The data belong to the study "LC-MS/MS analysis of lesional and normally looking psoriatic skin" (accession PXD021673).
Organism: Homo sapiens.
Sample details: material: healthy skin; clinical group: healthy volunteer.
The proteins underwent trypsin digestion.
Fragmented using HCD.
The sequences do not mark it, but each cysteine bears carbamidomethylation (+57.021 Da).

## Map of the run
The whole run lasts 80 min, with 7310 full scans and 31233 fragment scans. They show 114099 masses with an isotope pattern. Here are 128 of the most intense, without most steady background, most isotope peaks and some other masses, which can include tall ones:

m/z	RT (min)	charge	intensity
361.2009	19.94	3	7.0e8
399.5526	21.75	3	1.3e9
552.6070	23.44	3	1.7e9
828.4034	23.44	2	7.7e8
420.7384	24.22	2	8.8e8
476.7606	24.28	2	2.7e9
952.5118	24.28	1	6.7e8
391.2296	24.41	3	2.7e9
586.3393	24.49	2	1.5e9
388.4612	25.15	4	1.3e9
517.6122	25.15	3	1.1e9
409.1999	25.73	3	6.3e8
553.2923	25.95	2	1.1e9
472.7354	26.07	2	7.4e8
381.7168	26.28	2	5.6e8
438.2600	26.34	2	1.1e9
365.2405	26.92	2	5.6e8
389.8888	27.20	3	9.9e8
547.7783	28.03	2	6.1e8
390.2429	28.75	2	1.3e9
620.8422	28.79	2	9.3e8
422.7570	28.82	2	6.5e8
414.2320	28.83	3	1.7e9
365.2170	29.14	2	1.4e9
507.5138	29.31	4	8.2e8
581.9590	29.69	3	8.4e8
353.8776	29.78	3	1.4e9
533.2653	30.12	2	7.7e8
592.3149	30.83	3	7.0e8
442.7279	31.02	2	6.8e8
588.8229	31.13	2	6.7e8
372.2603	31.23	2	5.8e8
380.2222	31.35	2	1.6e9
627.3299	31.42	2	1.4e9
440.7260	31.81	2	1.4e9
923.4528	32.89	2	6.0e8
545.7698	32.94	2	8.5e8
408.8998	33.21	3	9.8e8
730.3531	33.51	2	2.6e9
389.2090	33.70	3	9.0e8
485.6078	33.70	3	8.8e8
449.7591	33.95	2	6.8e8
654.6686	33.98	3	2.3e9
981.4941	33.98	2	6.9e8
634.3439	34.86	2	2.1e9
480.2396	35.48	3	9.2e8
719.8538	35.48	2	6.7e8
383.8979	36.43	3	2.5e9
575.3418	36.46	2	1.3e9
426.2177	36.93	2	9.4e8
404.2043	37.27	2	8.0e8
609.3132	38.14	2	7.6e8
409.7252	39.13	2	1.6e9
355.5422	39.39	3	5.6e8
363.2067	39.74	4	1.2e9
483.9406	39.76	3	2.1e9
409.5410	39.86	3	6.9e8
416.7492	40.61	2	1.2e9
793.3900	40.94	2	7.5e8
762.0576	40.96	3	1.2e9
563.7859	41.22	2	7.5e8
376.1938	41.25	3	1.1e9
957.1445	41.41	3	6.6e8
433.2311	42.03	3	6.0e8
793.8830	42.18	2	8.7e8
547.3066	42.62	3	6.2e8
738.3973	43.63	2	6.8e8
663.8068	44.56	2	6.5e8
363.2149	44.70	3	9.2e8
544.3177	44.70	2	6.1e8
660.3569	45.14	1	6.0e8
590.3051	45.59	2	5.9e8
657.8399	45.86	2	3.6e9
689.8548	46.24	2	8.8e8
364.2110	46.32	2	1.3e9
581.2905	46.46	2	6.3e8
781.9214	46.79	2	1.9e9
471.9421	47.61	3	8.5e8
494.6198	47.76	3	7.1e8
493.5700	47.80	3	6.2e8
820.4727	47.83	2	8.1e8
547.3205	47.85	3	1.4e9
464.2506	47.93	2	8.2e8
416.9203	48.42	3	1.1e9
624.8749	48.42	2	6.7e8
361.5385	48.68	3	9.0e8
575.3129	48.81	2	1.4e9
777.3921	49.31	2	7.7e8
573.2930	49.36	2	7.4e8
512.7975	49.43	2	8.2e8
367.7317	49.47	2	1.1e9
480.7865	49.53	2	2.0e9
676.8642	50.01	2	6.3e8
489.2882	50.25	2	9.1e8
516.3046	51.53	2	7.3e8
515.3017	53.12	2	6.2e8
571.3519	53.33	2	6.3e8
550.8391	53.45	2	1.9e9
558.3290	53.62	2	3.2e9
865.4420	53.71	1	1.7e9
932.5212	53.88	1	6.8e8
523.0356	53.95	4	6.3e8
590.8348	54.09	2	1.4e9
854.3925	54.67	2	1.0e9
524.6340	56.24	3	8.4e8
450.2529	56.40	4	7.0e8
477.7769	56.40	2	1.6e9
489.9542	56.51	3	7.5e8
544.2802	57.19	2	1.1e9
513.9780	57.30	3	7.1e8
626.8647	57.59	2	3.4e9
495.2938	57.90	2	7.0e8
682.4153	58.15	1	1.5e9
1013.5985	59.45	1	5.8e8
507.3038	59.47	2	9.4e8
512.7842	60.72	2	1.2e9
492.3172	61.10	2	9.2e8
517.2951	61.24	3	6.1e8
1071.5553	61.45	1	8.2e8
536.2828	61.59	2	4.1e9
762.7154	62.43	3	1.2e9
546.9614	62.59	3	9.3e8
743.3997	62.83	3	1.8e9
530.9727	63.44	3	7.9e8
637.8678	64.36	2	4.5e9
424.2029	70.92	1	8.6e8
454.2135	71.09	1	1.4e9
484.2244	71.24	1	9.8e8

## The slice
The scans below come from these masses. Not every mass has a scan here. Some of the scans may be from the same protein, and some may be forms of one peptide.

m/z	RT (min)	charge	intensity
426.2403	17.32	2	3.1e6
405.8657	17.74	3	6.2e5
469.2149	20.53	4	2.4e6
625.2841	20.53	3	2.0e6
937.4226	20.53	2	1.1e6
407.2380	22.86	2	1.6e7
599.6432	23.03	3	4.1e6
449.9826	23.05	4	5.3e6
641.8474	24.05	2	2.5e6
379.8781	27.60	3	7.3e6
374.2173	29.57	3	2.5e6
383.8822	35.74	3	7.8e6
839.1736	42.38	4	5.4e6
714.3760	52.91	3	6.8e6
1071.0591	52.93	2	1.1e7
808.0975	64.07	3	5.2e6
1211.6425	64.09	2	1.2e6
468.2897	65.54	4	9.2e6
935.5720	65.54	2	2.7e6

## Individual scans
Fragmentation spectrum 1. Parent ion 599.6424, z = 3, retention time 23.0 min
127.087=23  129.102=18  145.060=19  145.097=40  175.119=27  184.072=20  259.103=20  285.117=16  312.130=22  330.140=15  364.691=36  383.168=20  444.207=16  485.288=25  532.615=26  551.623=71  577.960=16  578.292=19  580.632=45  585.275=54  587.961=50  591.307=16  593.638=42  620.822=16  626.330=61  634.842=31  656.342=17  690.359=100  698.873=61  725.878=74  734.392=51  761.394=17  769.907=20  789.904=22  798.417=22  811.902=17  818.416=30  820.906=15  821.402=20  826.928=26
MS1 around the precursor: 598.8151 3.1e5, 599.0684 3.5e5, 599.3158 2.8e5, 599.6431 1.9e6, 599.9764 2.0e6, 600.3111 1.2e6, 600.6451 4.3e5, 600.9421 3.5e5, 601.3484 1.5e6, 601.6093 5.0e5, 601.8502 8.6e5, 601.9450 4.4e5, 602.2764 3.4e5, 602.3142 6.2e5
What each peak is:
  145.060 b2
  175.119 y1
  184.072 b3-H2O
  259.103 b4
  312.130 b5-H2O
  330.140 b5
  383.168 b6-H2O
  485.288 y9++
  532.615 y17+++
  551.623 y18+++
  580.632 y19+++
  593.638 p-H2O+++
  626.330 y12-NH3++
  634.842 y12++
  690.359 y14-NH3++
  698.873 y14++
  725.878 y15-NH3++
  734.392 y15++
  761.394 y16-NH3++
  769.907 y16++
  789.904 y17-NH3++
  798.417 y17++
  811.902 b19++
  818.416 y18-NH3++
  826.928 y18++
Peptide call: GSGGAAGAP[+15.9949]GERGRTGPLGR 0.35
Source protein: Collagen alpha-3(VI) chain (COL6A3, P12111), if the peptide is right

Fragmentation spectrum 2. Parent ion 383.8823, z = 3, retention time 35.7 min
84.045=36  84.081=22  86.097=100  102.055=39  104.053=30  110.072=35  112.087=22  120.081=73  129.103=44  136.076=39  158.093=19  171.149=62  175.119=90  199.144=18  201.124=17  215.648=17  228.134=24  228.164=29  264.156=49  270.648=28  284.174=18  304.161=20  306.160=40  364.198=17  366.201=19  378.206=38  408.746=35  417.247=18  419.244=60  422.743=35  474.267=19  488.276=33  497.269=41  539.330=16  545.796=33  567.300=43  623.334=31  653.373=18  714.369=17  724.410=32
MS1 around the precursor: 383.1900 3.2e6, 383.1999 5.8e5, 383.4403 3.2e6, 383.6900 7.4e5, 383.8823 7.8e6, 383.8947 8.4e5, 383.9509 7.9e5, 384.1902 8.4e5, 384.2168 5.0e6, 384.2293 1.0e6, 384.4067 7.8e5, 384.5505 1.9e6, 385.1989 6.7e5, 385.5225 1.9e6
What each peak is:
  86.097 immonium L/I
  104.053 immonium M
  112.087 immonium R-NH3
  120.081 b2-NH3++
  158.093 y1-NH3
  175.119 y1
  264.156 b4++
  306.160 y2
  366.201 b6++
  378.206 p-NH3+++
  419.244 y3
  422.743 b7++
  497.269 y8++
  567.300 b5-NH3
  623.334 y5
  714.369 b6-NH3
Peptide call: RVRN[+0.9840]GFLMR 0.98
Source protein: Collagen alpha-3(VI) chain (COL6A3, P12111)

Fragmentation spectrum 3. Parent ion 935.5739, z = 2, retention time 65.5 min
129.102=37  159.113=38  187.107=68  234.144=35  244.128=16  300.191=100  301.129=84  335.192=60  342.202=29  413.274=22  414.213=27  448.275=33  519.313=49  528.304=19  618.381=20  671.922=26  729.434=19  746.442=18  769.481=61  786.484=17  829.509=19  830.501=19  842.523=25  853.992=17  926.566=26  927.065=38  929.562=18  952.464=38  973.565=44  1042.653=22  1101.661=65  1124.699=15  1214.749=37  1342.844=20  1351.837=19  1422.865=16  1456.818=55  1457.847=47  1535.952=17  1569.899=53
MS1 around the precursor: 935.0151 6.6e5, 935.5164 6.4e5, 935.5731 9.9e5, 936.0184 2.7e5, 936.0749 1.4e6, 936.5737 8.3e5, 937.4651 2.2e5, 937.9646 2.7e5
What each peak is:
  129.102 y1-H2O
  159.113 a2
  187.107 b2
  234.144 y2
  244.128 int. DK
  300.191 b3
  335.192 y3
  342.202 int. LLD
  413.274 b4
  448.275 y4
  519.313 y5
  528.304 b5
  618.381 y6
  671.922 y12++
  729.434 y13++
  746.442 y7
  769.481 b7
  842.523 y15++
  926.566 p-H2O++
  927.065 p-NH3++
  973.565 y9
  1101.661 y10
  1124.699 b10
  1214.749 y11
  1342.844 y12
  1351.837 b12
  1422.865 b13
  1535.952 b14
Peptide call: SVLLDKIKNLQVALTSK 0.99
Source protein: Collagen alpha-3(VI) chain (COL6A3, P12111)

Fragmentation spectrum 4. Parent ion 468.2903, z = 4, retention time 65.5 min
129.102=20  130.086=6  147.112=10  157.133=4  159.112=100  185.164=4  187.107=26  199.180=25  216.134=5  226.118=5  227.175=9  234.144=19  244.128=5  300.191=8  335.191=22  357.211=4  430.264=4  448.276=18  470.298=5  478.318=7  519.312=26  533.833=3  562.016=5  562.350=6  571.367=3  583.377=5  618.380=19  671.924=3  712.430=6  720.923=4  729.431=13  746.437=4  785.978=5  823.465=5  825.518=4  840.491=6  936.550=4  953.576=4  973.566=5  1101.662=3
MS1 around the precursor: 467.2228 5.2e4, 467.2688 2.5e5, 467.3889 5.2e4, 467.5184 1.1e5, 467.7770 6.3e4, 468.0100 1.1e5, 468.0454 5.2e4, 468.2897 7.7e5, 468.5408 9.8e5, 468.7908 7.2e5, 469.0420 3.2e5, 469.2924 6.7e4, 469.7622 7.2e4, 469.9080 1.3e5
Same neutral mass as scan 3, at another charge and at about the same time. Recurring here: scan 3's y4, y5, y6, y7, y9, y10, y12++ and y13++.
What each peak is:
  129.102 y1-H2O
  130.086 y1-NH3
  147.112 y1
  159.112 a2
  187.107 b2
  199.180 int. LL-CO
  216.134 y2-H2O
  227.175 int. LL
  234.144 y2
  244.128 int. DK
  300.191 b3
  335.191 y3
  357.211 int. LDK
  430.264 y8++
  448.276 y4
  470.298 int. LLDK
  519.312 y5
  562.016 y15+++
  562.350 y15+++ iso1
  618.380 y6
  671.924 y12++
  720.923 y13-NH3++
  729.431 y13++
  746.437 y7
  785.978 y14++
  973.566 y9
  1101.662 y10
Peptide call: SVLLDKIKNLQVALTSK 0.99
Source protein: Collagen alpha-3(VI) chain (COL6A3, P12111)

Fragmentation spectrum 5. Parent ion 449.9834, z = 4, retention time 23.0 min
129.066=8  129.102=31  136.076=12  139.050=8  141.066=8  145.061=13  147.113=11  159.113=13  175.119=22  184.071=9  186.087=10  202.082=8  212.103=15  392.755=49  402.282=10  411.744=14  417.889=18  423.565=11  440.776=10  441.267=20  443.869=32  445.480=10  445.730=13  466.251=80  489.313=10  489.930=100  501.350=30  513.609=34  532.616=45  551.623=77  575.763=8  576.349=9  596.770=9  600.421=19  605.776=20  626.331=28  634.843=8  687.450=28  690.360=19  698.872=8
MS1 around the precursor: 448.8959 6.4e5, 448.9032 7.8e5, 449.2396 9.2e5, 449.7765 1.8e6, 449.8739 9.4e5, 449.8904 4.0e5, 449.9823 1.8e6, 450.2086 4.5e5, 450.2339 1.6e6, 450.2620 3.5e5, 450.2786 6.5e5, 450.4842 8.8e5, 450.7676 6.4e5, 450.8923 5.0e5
What each peak is:
  129.066 int. GA
  145.061 b2
  175.119 y1
  184.071 b3-H2O
  186.087 int. GGA
  202.082 b3
  423.565 y12+++
  445.480 p-H2O++++
  445.730 p-NH3++++
  466.251 y14+++
  489.930 y15+++
  513.609 y16+++
  532.616 y17+++
  551.623 y18+++
  626.331 y12-NH3++
  634.843 y12++
  690.360 y14-NH3++
  698.872 y14++
Peptide call: GSGGAAGAP[+15.9949]GERGRTGPLGR 0.30
Source protein: Collagen alpha-3(VI) chain (COL6A3, P12111), if the peptide is right

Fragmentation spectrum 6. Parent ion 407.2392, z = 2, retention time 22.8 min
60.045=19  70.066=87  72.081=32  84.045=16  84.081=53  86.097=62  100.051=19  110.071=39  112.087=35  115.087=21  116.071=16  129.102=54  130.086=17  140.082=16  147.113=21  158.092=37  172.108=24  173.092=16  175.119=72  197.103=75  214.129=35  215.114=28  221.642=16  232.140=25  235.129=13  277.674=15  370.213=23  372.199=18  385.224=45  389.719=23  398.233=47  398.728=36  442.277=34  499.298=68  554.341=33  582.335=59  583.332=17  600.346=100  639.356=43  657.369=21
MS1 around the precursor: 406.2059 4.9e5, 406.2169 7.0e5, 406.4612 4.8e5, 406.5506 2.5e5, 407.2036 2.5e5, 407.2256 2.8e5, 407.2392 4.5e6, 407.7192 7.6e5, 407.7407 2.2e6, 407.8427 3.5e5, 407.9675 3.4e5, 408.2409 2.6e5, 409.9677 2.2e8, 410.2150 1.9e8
What each peak is:
  70.066 immonium P
  86.097 immonium L/I
  112.087 immonium R-NH3
  158.092 y1-NH3
  175.119 y1
  197.103 b2-NH3
  214.129 b2
  215.114 y2-NH3
  221.642 y4++
  232.140 y2
  235.129 b5++
  370.213 y7-NH3++
  372.199 b4
  398.233 p-H2O++
  398.728 p-NH3++
  442.277 y4
  499.298 y5
  554.341 a6
  582.335 b6
  600.346 y6
  639.356 b7
Peptide call: GRTGPLGR 0.99
Source protein: Collagen alpha-3(VI) chain (COL6A3, P12111)

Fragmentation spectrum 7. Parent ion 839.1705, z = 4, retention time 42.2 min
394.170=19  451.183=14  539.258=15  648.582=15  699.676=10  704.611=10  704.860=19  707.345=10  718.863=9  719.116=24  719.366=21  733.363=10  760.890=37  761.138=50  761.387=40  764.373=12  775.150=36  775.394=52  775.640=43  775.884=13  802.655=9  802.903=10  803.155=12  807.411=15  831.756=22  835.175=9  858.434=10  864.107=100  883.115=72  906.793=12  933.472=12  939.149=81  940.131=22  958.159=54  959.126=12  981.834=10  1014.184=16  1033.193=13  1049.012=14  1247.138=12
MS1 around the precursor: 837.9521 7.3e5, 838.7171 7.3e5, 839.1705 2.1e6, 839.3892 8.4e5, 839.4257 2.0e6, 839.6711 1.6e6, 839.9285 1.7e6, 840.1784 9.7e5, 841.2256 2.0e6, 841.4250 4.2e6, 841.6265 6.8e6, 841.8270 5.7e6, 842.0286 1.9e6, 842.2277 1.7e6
What each peak is:
  394.170 b5-NH3
  539.258 b7
  699.676 y23+++
  707.345 b9
  764.373 b10
  775.150 y35++++
  775.394 y35++++ iso1
  775.640 y35++++ iso2
  775.884 y35++++ iso3
  831.756 y27+++
  864.107 y28+++
  883.115 y29+++
  906.793 y30+++
  939.149 y31+++
  958.159 y32+++
  981.834 y33+++
  1014.184 y34+++
  1033.193 y35+++
  1049.012 y23++
  1247.138 y27++
Peptide call: GAQGPAGPAGPP[+15.9949]GLIGEQGISGPRGSGGAAGAP[+15.9949]GERGR 0.35
Source protein: Collagen alpha-3(VI) chain (COL6A3, P12111), if the peptide is right

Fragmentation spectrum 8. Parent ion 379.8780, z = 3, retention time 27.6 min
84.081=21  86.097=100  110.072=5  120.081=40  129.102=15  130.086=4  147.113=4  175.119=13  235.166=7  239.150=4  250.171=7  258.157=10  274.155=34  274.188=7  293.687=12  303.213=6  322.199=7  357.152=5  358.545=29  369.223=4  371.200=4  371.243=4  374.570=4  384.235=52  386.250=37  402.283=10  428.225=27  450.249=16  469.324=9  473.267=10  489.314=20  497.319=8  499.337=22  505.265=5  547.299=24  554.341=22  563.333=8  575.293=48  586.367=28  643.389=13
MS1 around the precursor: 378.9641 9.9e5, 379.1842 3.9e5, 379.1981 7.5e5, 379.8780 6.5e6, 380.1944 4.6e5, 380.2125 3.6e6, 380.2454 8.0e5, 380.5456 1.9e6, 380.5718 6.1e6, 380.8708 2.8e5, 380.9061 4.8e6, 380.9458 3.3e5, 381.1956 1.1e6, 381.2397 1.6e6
What each peak is:
  84.081 immonium K-NH3
  86.097 immonium L/I
  120.081 b2-NH3++
  129.102 y1-H2O
  130.086 y1-NH3
  147.113 y1
  239.150 b2-NH3
  303.213 y2
  358.545 p-CH4SO+++
  371.200 b3
  386.250 y3-CH4SO
  428.225 b4
  450.249 y3
  499.337 y4-CH4SO
  547.299 a5
  563.333 y4
  575.293 b5
Peptide call: VRN[+0.9840]GFLM[+15.9949]RK 0.98
Source protein: Collagen alpha-3(VI) chain (COL6A3, P12111)

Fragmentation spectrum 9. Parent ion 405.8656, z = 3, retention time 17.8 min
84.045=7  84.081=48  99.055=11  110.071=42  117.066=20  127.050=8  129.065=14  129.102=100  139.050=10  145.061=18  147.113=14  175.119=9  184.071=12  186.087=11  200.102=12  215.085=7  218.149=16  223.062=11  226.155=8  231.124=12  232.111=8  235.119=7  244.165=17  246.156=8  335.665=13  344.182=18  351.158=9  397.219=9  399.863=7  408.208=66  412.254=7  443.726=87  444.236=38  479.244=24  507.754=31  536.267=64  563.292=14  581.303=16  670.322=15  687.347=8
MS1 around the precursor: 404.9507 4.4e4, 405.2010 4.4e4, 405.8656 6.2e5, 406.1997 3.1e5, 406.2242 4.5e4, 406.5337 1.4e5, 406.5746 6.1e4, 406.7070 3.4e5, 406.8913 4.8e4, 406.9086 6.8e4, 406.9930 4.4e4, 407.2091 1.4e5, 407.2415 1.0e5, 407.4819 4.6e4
What each peak is:
  84.045 immonium E-H2O
  117.066 a2
  127.050 b2-H2O
  129.065 int. GA
  145.061 b2
  175.119 y1
  184.071 b3-H2O
  186.087 int. GGA
  200.102 int. GAA
  335.665 y6-NH3++
  344.182 y6++
  399.863 p-H2O+++
  408.208 y8++
  443.726 y9++
  479.244 y10++
  507.754 y11++
  536.267 y12++
  670.322 y6-NH3
  687.347 y6
Peptide call: GSGGAAGAP[+15.9949]GERGR 0.70
Source protein: Collagen alpha-3(VI) chain (COL6A3, P12111), if the peptide is right

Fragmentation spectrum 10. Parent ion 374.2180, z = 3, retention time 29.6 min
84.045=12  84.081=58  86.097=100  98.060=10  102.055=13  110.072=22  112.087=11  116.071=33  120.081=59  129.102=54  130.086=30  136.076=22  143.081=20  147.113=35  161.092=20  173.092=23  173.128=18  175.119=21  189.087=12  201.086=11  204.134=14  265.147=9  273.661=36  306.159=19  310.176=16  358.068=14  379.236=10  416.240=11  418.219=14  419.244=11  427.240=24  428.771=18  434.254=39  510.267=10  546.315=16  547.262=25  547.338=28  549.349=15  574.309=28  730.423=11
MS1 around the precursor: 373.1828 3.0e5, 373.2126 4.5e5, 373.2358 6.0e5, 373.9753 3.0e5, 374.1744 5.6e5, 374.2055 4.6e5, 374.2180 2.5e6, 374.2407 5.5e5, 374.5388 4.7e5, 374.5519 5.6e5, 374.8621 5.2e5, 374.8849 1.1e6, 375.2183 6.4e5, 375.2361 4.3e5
What each peak is:
  84.081 immonium K-NH3
  86.097 immonium L/I
  112.087 immonium R-NH3
  120.081 b2-NH3++
  129.102 y1-H2O
  130.086 y1-NH3
  147.113 y1
  427.240 b4
  434.254 y3
  546.315 a5
  547.338 y4
  574.309 b5
Peptide call: VRNGFLMRK 0.99
Source protein: Collagen alpha-3(VI) chain (COL6A3, P12111)

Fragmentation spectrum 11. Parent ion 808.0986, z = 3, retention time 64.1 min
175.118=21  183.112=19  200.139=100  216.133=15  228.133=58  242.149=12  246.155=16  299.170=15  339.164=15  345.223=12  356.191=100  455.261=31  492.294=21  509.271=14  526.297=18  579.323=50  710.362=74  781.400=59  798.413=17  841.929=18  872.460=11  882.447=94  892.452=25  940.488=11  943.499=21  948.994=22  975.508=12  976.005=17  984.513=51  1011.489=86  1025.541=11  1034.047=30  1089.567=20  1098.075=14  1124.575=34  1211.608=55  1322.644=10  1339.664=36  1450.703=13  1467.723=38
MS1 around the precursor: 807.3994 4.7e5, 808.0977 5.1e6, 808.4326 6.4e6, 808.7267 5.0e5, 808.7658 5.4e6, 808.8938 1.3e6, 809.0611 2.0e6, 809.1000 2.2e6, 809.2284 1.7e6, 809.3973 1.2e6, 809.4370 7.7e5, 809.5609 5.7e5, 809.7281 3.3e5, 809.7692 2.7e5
What each peak is:
  175.118 y1
  200.139 a2
  216.133 int. SK
  228.133 b2
  242.149 int. LQ
  246.155 y2
  299.170 int. QVA
  339.164 b3-NH3
  345.223 y3
  356.191 b3
  455.261 b4
  492.294 y4
  509.271 b5-NH3
  526.297 b5
  579.323 y5
  710.362 y6
  781.400 y7
  798.413 y14++
  841.929 y15++
  882.447 y8
  892.452 y16++
  940.488 y17-NH3++
  948.994 y17++
  975.508 y18-H2O++
  976.005 y18-NH3++
  984.513 y18++
  1011.489 y9
  1025.541 y19-NH3++
  1034.047 y19++
  1089.567 y20-NH3++
  1098.075 y20++
  1124.575 y10
  1211.608 y11
  1322.644 y12-NH3
  1339.664 y12
  1450.703 y13-NH3
  1467.723 y13
Peptide call: NLQVALTSKQQSLETAMSFVAR 0.99
Source protein: Collagen alpha-3(VI) chain (COL6A3, P12111)

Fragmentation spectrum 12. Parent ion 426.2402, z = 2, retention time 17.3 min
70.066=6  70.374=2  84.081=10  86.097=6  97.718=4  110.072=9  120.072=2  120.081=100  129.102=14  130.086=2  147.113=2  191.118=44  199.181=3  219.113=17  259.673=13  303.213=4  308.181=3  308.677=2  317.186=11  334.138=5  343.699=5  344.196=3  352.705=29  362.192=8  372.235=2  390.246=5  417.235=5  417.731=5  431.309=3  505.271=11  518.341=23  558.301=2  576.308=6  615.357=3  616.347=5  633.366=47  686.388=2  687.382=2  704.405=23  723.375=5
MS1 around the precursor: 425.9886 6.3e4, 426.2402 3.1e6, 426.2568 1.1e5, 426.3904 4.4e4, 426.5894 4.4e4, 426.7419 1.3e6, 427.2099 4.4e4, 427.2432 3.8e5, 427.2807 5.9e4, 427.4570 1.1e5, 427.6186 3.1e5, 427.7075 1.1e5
What each peak is:
  84.081 immonium K-NH3
  120.081 immonium F
  129.102 y1-H2O
  130.086 y1-NH3
  147.113 y1
  191.118 a2
  219.113 b2
  259.673 y4++
  303.213 y2
  308.181 y5-H2O++
  308.677 y5-NH3++
  317.186 y5++
  334.138 b3
  343.699 y6-H2O++
  352.705 y6++
  372.235 int. SKR
  417.235 p-H2O++
  431.309 y3
  518.341 y4
  615.357 y5-H2O
  633.366 y5
  686.388 y6-H2O
  687.382 y6-NH3
  704.405 y6
Peptide call: FADSKRK 0.99
Source protein: Collagen alpha-3(VI) chain (COL6A3, P12111)

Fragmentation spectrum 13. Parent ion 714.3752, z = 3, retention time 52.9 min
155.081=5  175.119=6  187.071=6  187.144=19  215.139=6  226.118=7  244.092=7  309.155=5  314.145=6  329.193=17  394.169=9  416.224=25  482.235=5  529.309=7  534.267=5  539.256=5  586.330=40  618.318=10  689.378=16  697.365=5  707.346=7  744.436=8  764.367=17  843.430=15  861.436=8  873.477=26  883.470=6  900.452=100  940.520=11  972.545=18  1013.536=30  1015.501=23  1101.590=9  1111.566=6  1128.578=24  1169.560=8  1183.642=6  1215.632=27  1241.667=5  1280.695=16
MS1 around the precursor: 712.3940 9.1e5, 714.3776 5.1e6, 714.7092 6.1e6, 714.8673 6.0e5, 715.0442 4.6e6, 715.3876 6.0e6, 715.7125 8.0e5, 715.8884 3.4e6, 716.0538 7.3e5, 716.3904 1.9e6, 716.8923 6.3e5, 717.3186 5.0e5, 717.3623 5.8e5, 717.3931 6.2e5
What each peak is:
  155.081 int. GP
  175.119 y1
  187.071 int. GE
  226.118 int. GPA
  309.155 int. GPPG
  314.145 b4
  329.193 y3
  394.169 b5-NH3
  416.224 y4
  482.235 b6
  529.309 y5
  539.256 b7
  586.330 y6
  689.378 y14++
  697.365 y7-NH3
  707.346 b9
  764.367 b10
  843.430 y8
  900.452 y9
  1013.536 y10
  1015.501 b13
  1128.578 b14
  1183.642 y12
  1241.667 b15
  1280.695 y13
Peptide call: GAQGPAGPAGPPGLIGEQGISGPR 0.99
Source protein: Collagen alpha-3(VI) chain (COL6A3, P12111)

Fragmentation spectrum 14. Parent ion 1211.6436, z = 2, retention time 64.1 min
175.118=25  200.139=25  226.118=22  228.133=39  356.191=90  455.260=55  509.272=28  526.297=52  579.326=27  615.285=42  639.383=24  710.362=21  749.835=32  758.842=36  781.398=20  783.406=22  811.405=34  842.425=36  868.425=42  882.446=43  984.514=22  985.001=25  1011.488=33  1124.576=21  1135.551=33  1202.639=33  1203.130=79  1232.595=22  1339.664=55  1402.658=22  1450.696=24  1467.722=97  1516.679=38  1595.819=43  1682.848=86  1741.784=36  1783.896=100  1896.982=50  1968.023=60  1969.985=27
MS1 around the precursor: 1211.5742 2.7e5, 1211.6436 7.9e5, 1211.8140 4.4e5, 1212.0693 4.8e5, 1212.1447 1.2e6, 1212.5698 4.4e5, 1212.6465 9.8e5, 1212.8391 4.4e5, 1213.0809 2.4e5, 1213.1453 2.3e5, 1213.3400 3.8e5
Same neutral mass as scan 11, in a different charge state and at about the same time. The peaks in common include scan 11's y6, y7, y8, y9, y10, y12, y13 and y18++.
What each peak is:
  175.118 y1
  200.139 a2
  228.133 b2
  356.191 b3
  455.260 b4
  509.272 b5-NH3
  526.297 b5
  579.326 y5
  639.383 b6
  710.362 y6
  781.398 y7
  882.446 y8
  984.514 y18++
  1011.488 y9
  1124.576 y10
  1202.639 p-H2O++
  1203.130 p-NH3++
  1339.664 y12
  1450.696 y13-NH3
  1467.722 y13
  1595.819 y14
  1682.848 y15
  1783.896 y16
  1896.982 y17
  1968.023 y18
Peptide call: NLQVALTSKQQSLETAMSFVAR 0.99
Source protein: Collagen alpha-3(VI) chain (COL6A3, P12111)

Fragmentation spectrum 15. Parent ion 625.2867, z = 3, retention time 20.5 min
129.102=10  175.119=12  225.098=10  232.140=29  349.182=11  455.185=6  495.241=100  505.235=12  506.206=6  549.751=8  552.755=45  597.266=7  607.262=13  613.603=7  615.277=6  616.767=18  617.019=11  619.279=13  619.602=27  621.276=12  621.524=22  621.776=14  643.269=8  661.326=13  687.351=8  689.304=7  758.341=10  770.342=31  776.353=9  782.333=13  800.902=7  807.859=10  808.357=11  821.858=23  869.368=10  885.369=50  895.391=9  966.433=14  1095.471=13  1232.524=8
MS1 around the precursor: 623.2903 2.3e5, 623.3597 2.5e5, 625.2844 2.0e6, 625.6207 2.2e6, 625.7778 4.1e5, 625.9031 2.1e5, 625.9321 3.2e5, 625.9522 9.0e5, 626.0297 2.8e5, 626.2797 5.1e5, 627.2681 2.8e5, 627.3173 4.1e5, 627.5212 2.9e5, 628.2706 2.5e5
What each peak is:
  175.119 y1
  232.140 y2
  495.241 y10++
  505.235 y5
  549.751 b11++
  552.755 y11++
  607.262 b12++
  619.279 p-H2O+++
  619.602 p-NH3+++
  661.326 y7
  689.304 y14++
  758.341 y8-H2O
  770.342 b8
  776.353 y8
  782.333 y16++
  821.858 b17++
  885.369 b9
Peptide call: GPRGETGDDGRDGVGSEGR 0.99
Source protein: Collagen alpha-3(VI) chain (COL6A3, P12111)

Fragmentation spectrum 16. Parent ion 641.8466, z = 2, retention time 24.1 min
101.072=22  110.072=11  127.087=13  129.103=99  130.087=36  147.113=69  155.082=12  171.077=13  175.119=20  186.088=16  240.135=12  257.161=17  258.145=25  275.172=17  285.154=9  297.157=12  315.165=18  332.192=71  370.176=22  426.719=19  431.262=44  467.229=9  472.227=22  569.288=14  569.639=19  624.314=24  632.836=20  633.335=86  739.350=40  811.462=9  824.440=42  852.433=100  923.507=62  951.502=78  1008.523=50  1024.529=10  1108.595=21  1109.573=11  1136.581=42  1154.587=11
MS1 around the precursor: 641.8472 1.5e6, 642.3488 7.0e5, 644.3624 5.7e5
What each peak is:
  101.072 immonium Q
  127.087 int. GP-CO
  129.103 y1-H2O
  130.087 y1-NH3
  147.113 y1
  155.082 int. GP
  171.077 int. P[+15.9949]G
  186.088 int. GQ
  257.161 y2-H2O
  258.145 y2-NH3
  275.172 y2
  285.154 int. VGQ
  315.165 y3-NH3
  332.192 y3
  370.176 b8++
  426.719 b9++
  431.262 y4
  472.227 b5
  632.836 p-H2O++
  633.335 p-NH3++
  739.350 b8
  811.462 y8
  824.440 a9
  852.433 b9
  923.507 a10
  951.502 b10
  1008.523 b11
  1136.581 b12
Peptide call: RGNSGPP[+15.9949]GIVGQK 0.70
Source protein: Collagen alpha-3(VI) chain (COL6A3, P12111), if the peptide is right

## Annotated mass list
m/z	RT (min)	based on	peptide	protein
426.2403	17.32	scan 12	FADSKRK	COL6A3
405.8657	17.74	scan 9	GSGGAAGAP[+15.9949]GERGR (uncertain)	COL6A3, if the peptide is right
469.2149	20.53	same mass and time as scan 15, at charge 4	GPRGETGDDGRDGVGSEGR	COL6A3
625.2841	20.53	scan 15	GPRGETGDDGRDGVGSEGR	COL6A3
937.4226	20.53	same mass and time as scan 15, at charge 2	GPRGETGDDGRDGVGSEGR	COL6A3
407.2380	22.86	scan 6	GRTGPLGR	COL6A3
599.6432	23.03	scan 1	GSGGAAGAP[+15.9949]GERGRTGPLGR (only a guess)	COL6A3, if the peptide is right
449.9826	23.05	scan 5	GSGGAAGAP[+15.9949]GERGRTGPLGR (only a guess)	COL6A3, if the peptide is right
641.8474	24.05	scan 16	RGNSGPP[+15.9949]GIVGQK (uncertain)	COL6A3, if the peptide is right
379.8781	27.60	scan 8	VRN[+0.9840]GFLM[+15.9949]RK	COL6A3
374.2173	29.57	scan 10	VRNGFLMRK	COL6A3
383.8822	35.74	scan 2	RVRN[+0.9840]GFLMR	COL6A3
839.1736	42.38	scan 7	GAQGPAGPAGPP[+15.9949]GLIGEQGISGPRGSGGAAGAP[+15.9949]GERGR (only a guess)	COL6A3, if the peptide is right
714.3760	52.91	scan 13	GAQGPAGPAGPPGLIGEQGISGPR	COL6A3
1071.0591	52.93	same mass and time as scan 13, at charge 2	GAQGPAGPAGPPGLIGEQGISGPR	COL6A3
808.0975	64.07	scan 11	NLQVALTSKQQSLETAMSFVAR	COL6A3
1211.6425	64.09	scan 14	NLQVALTSKQQSLETAMSFVAR	COL6A3
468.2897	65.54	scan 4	SVLLDKIKNLQVALTSK	COL6A3
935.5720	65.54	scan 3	SVLLDKIKNLQVALTSK	COL6A3

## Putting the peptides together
- Scans 2, 3, 4, 6, 8, 10, 11, 12, 13, 14 and 15: 8 peptides of Collagen alpha-3(VI) chain (COL6A3, P12111). These scans cover residues 2228-2251, 2264-2271, 2288-2306, 2460-2496 and 2501-2510 of its 3177 residues. Scans 1, 5, 7, 9 and 16 may belong here too.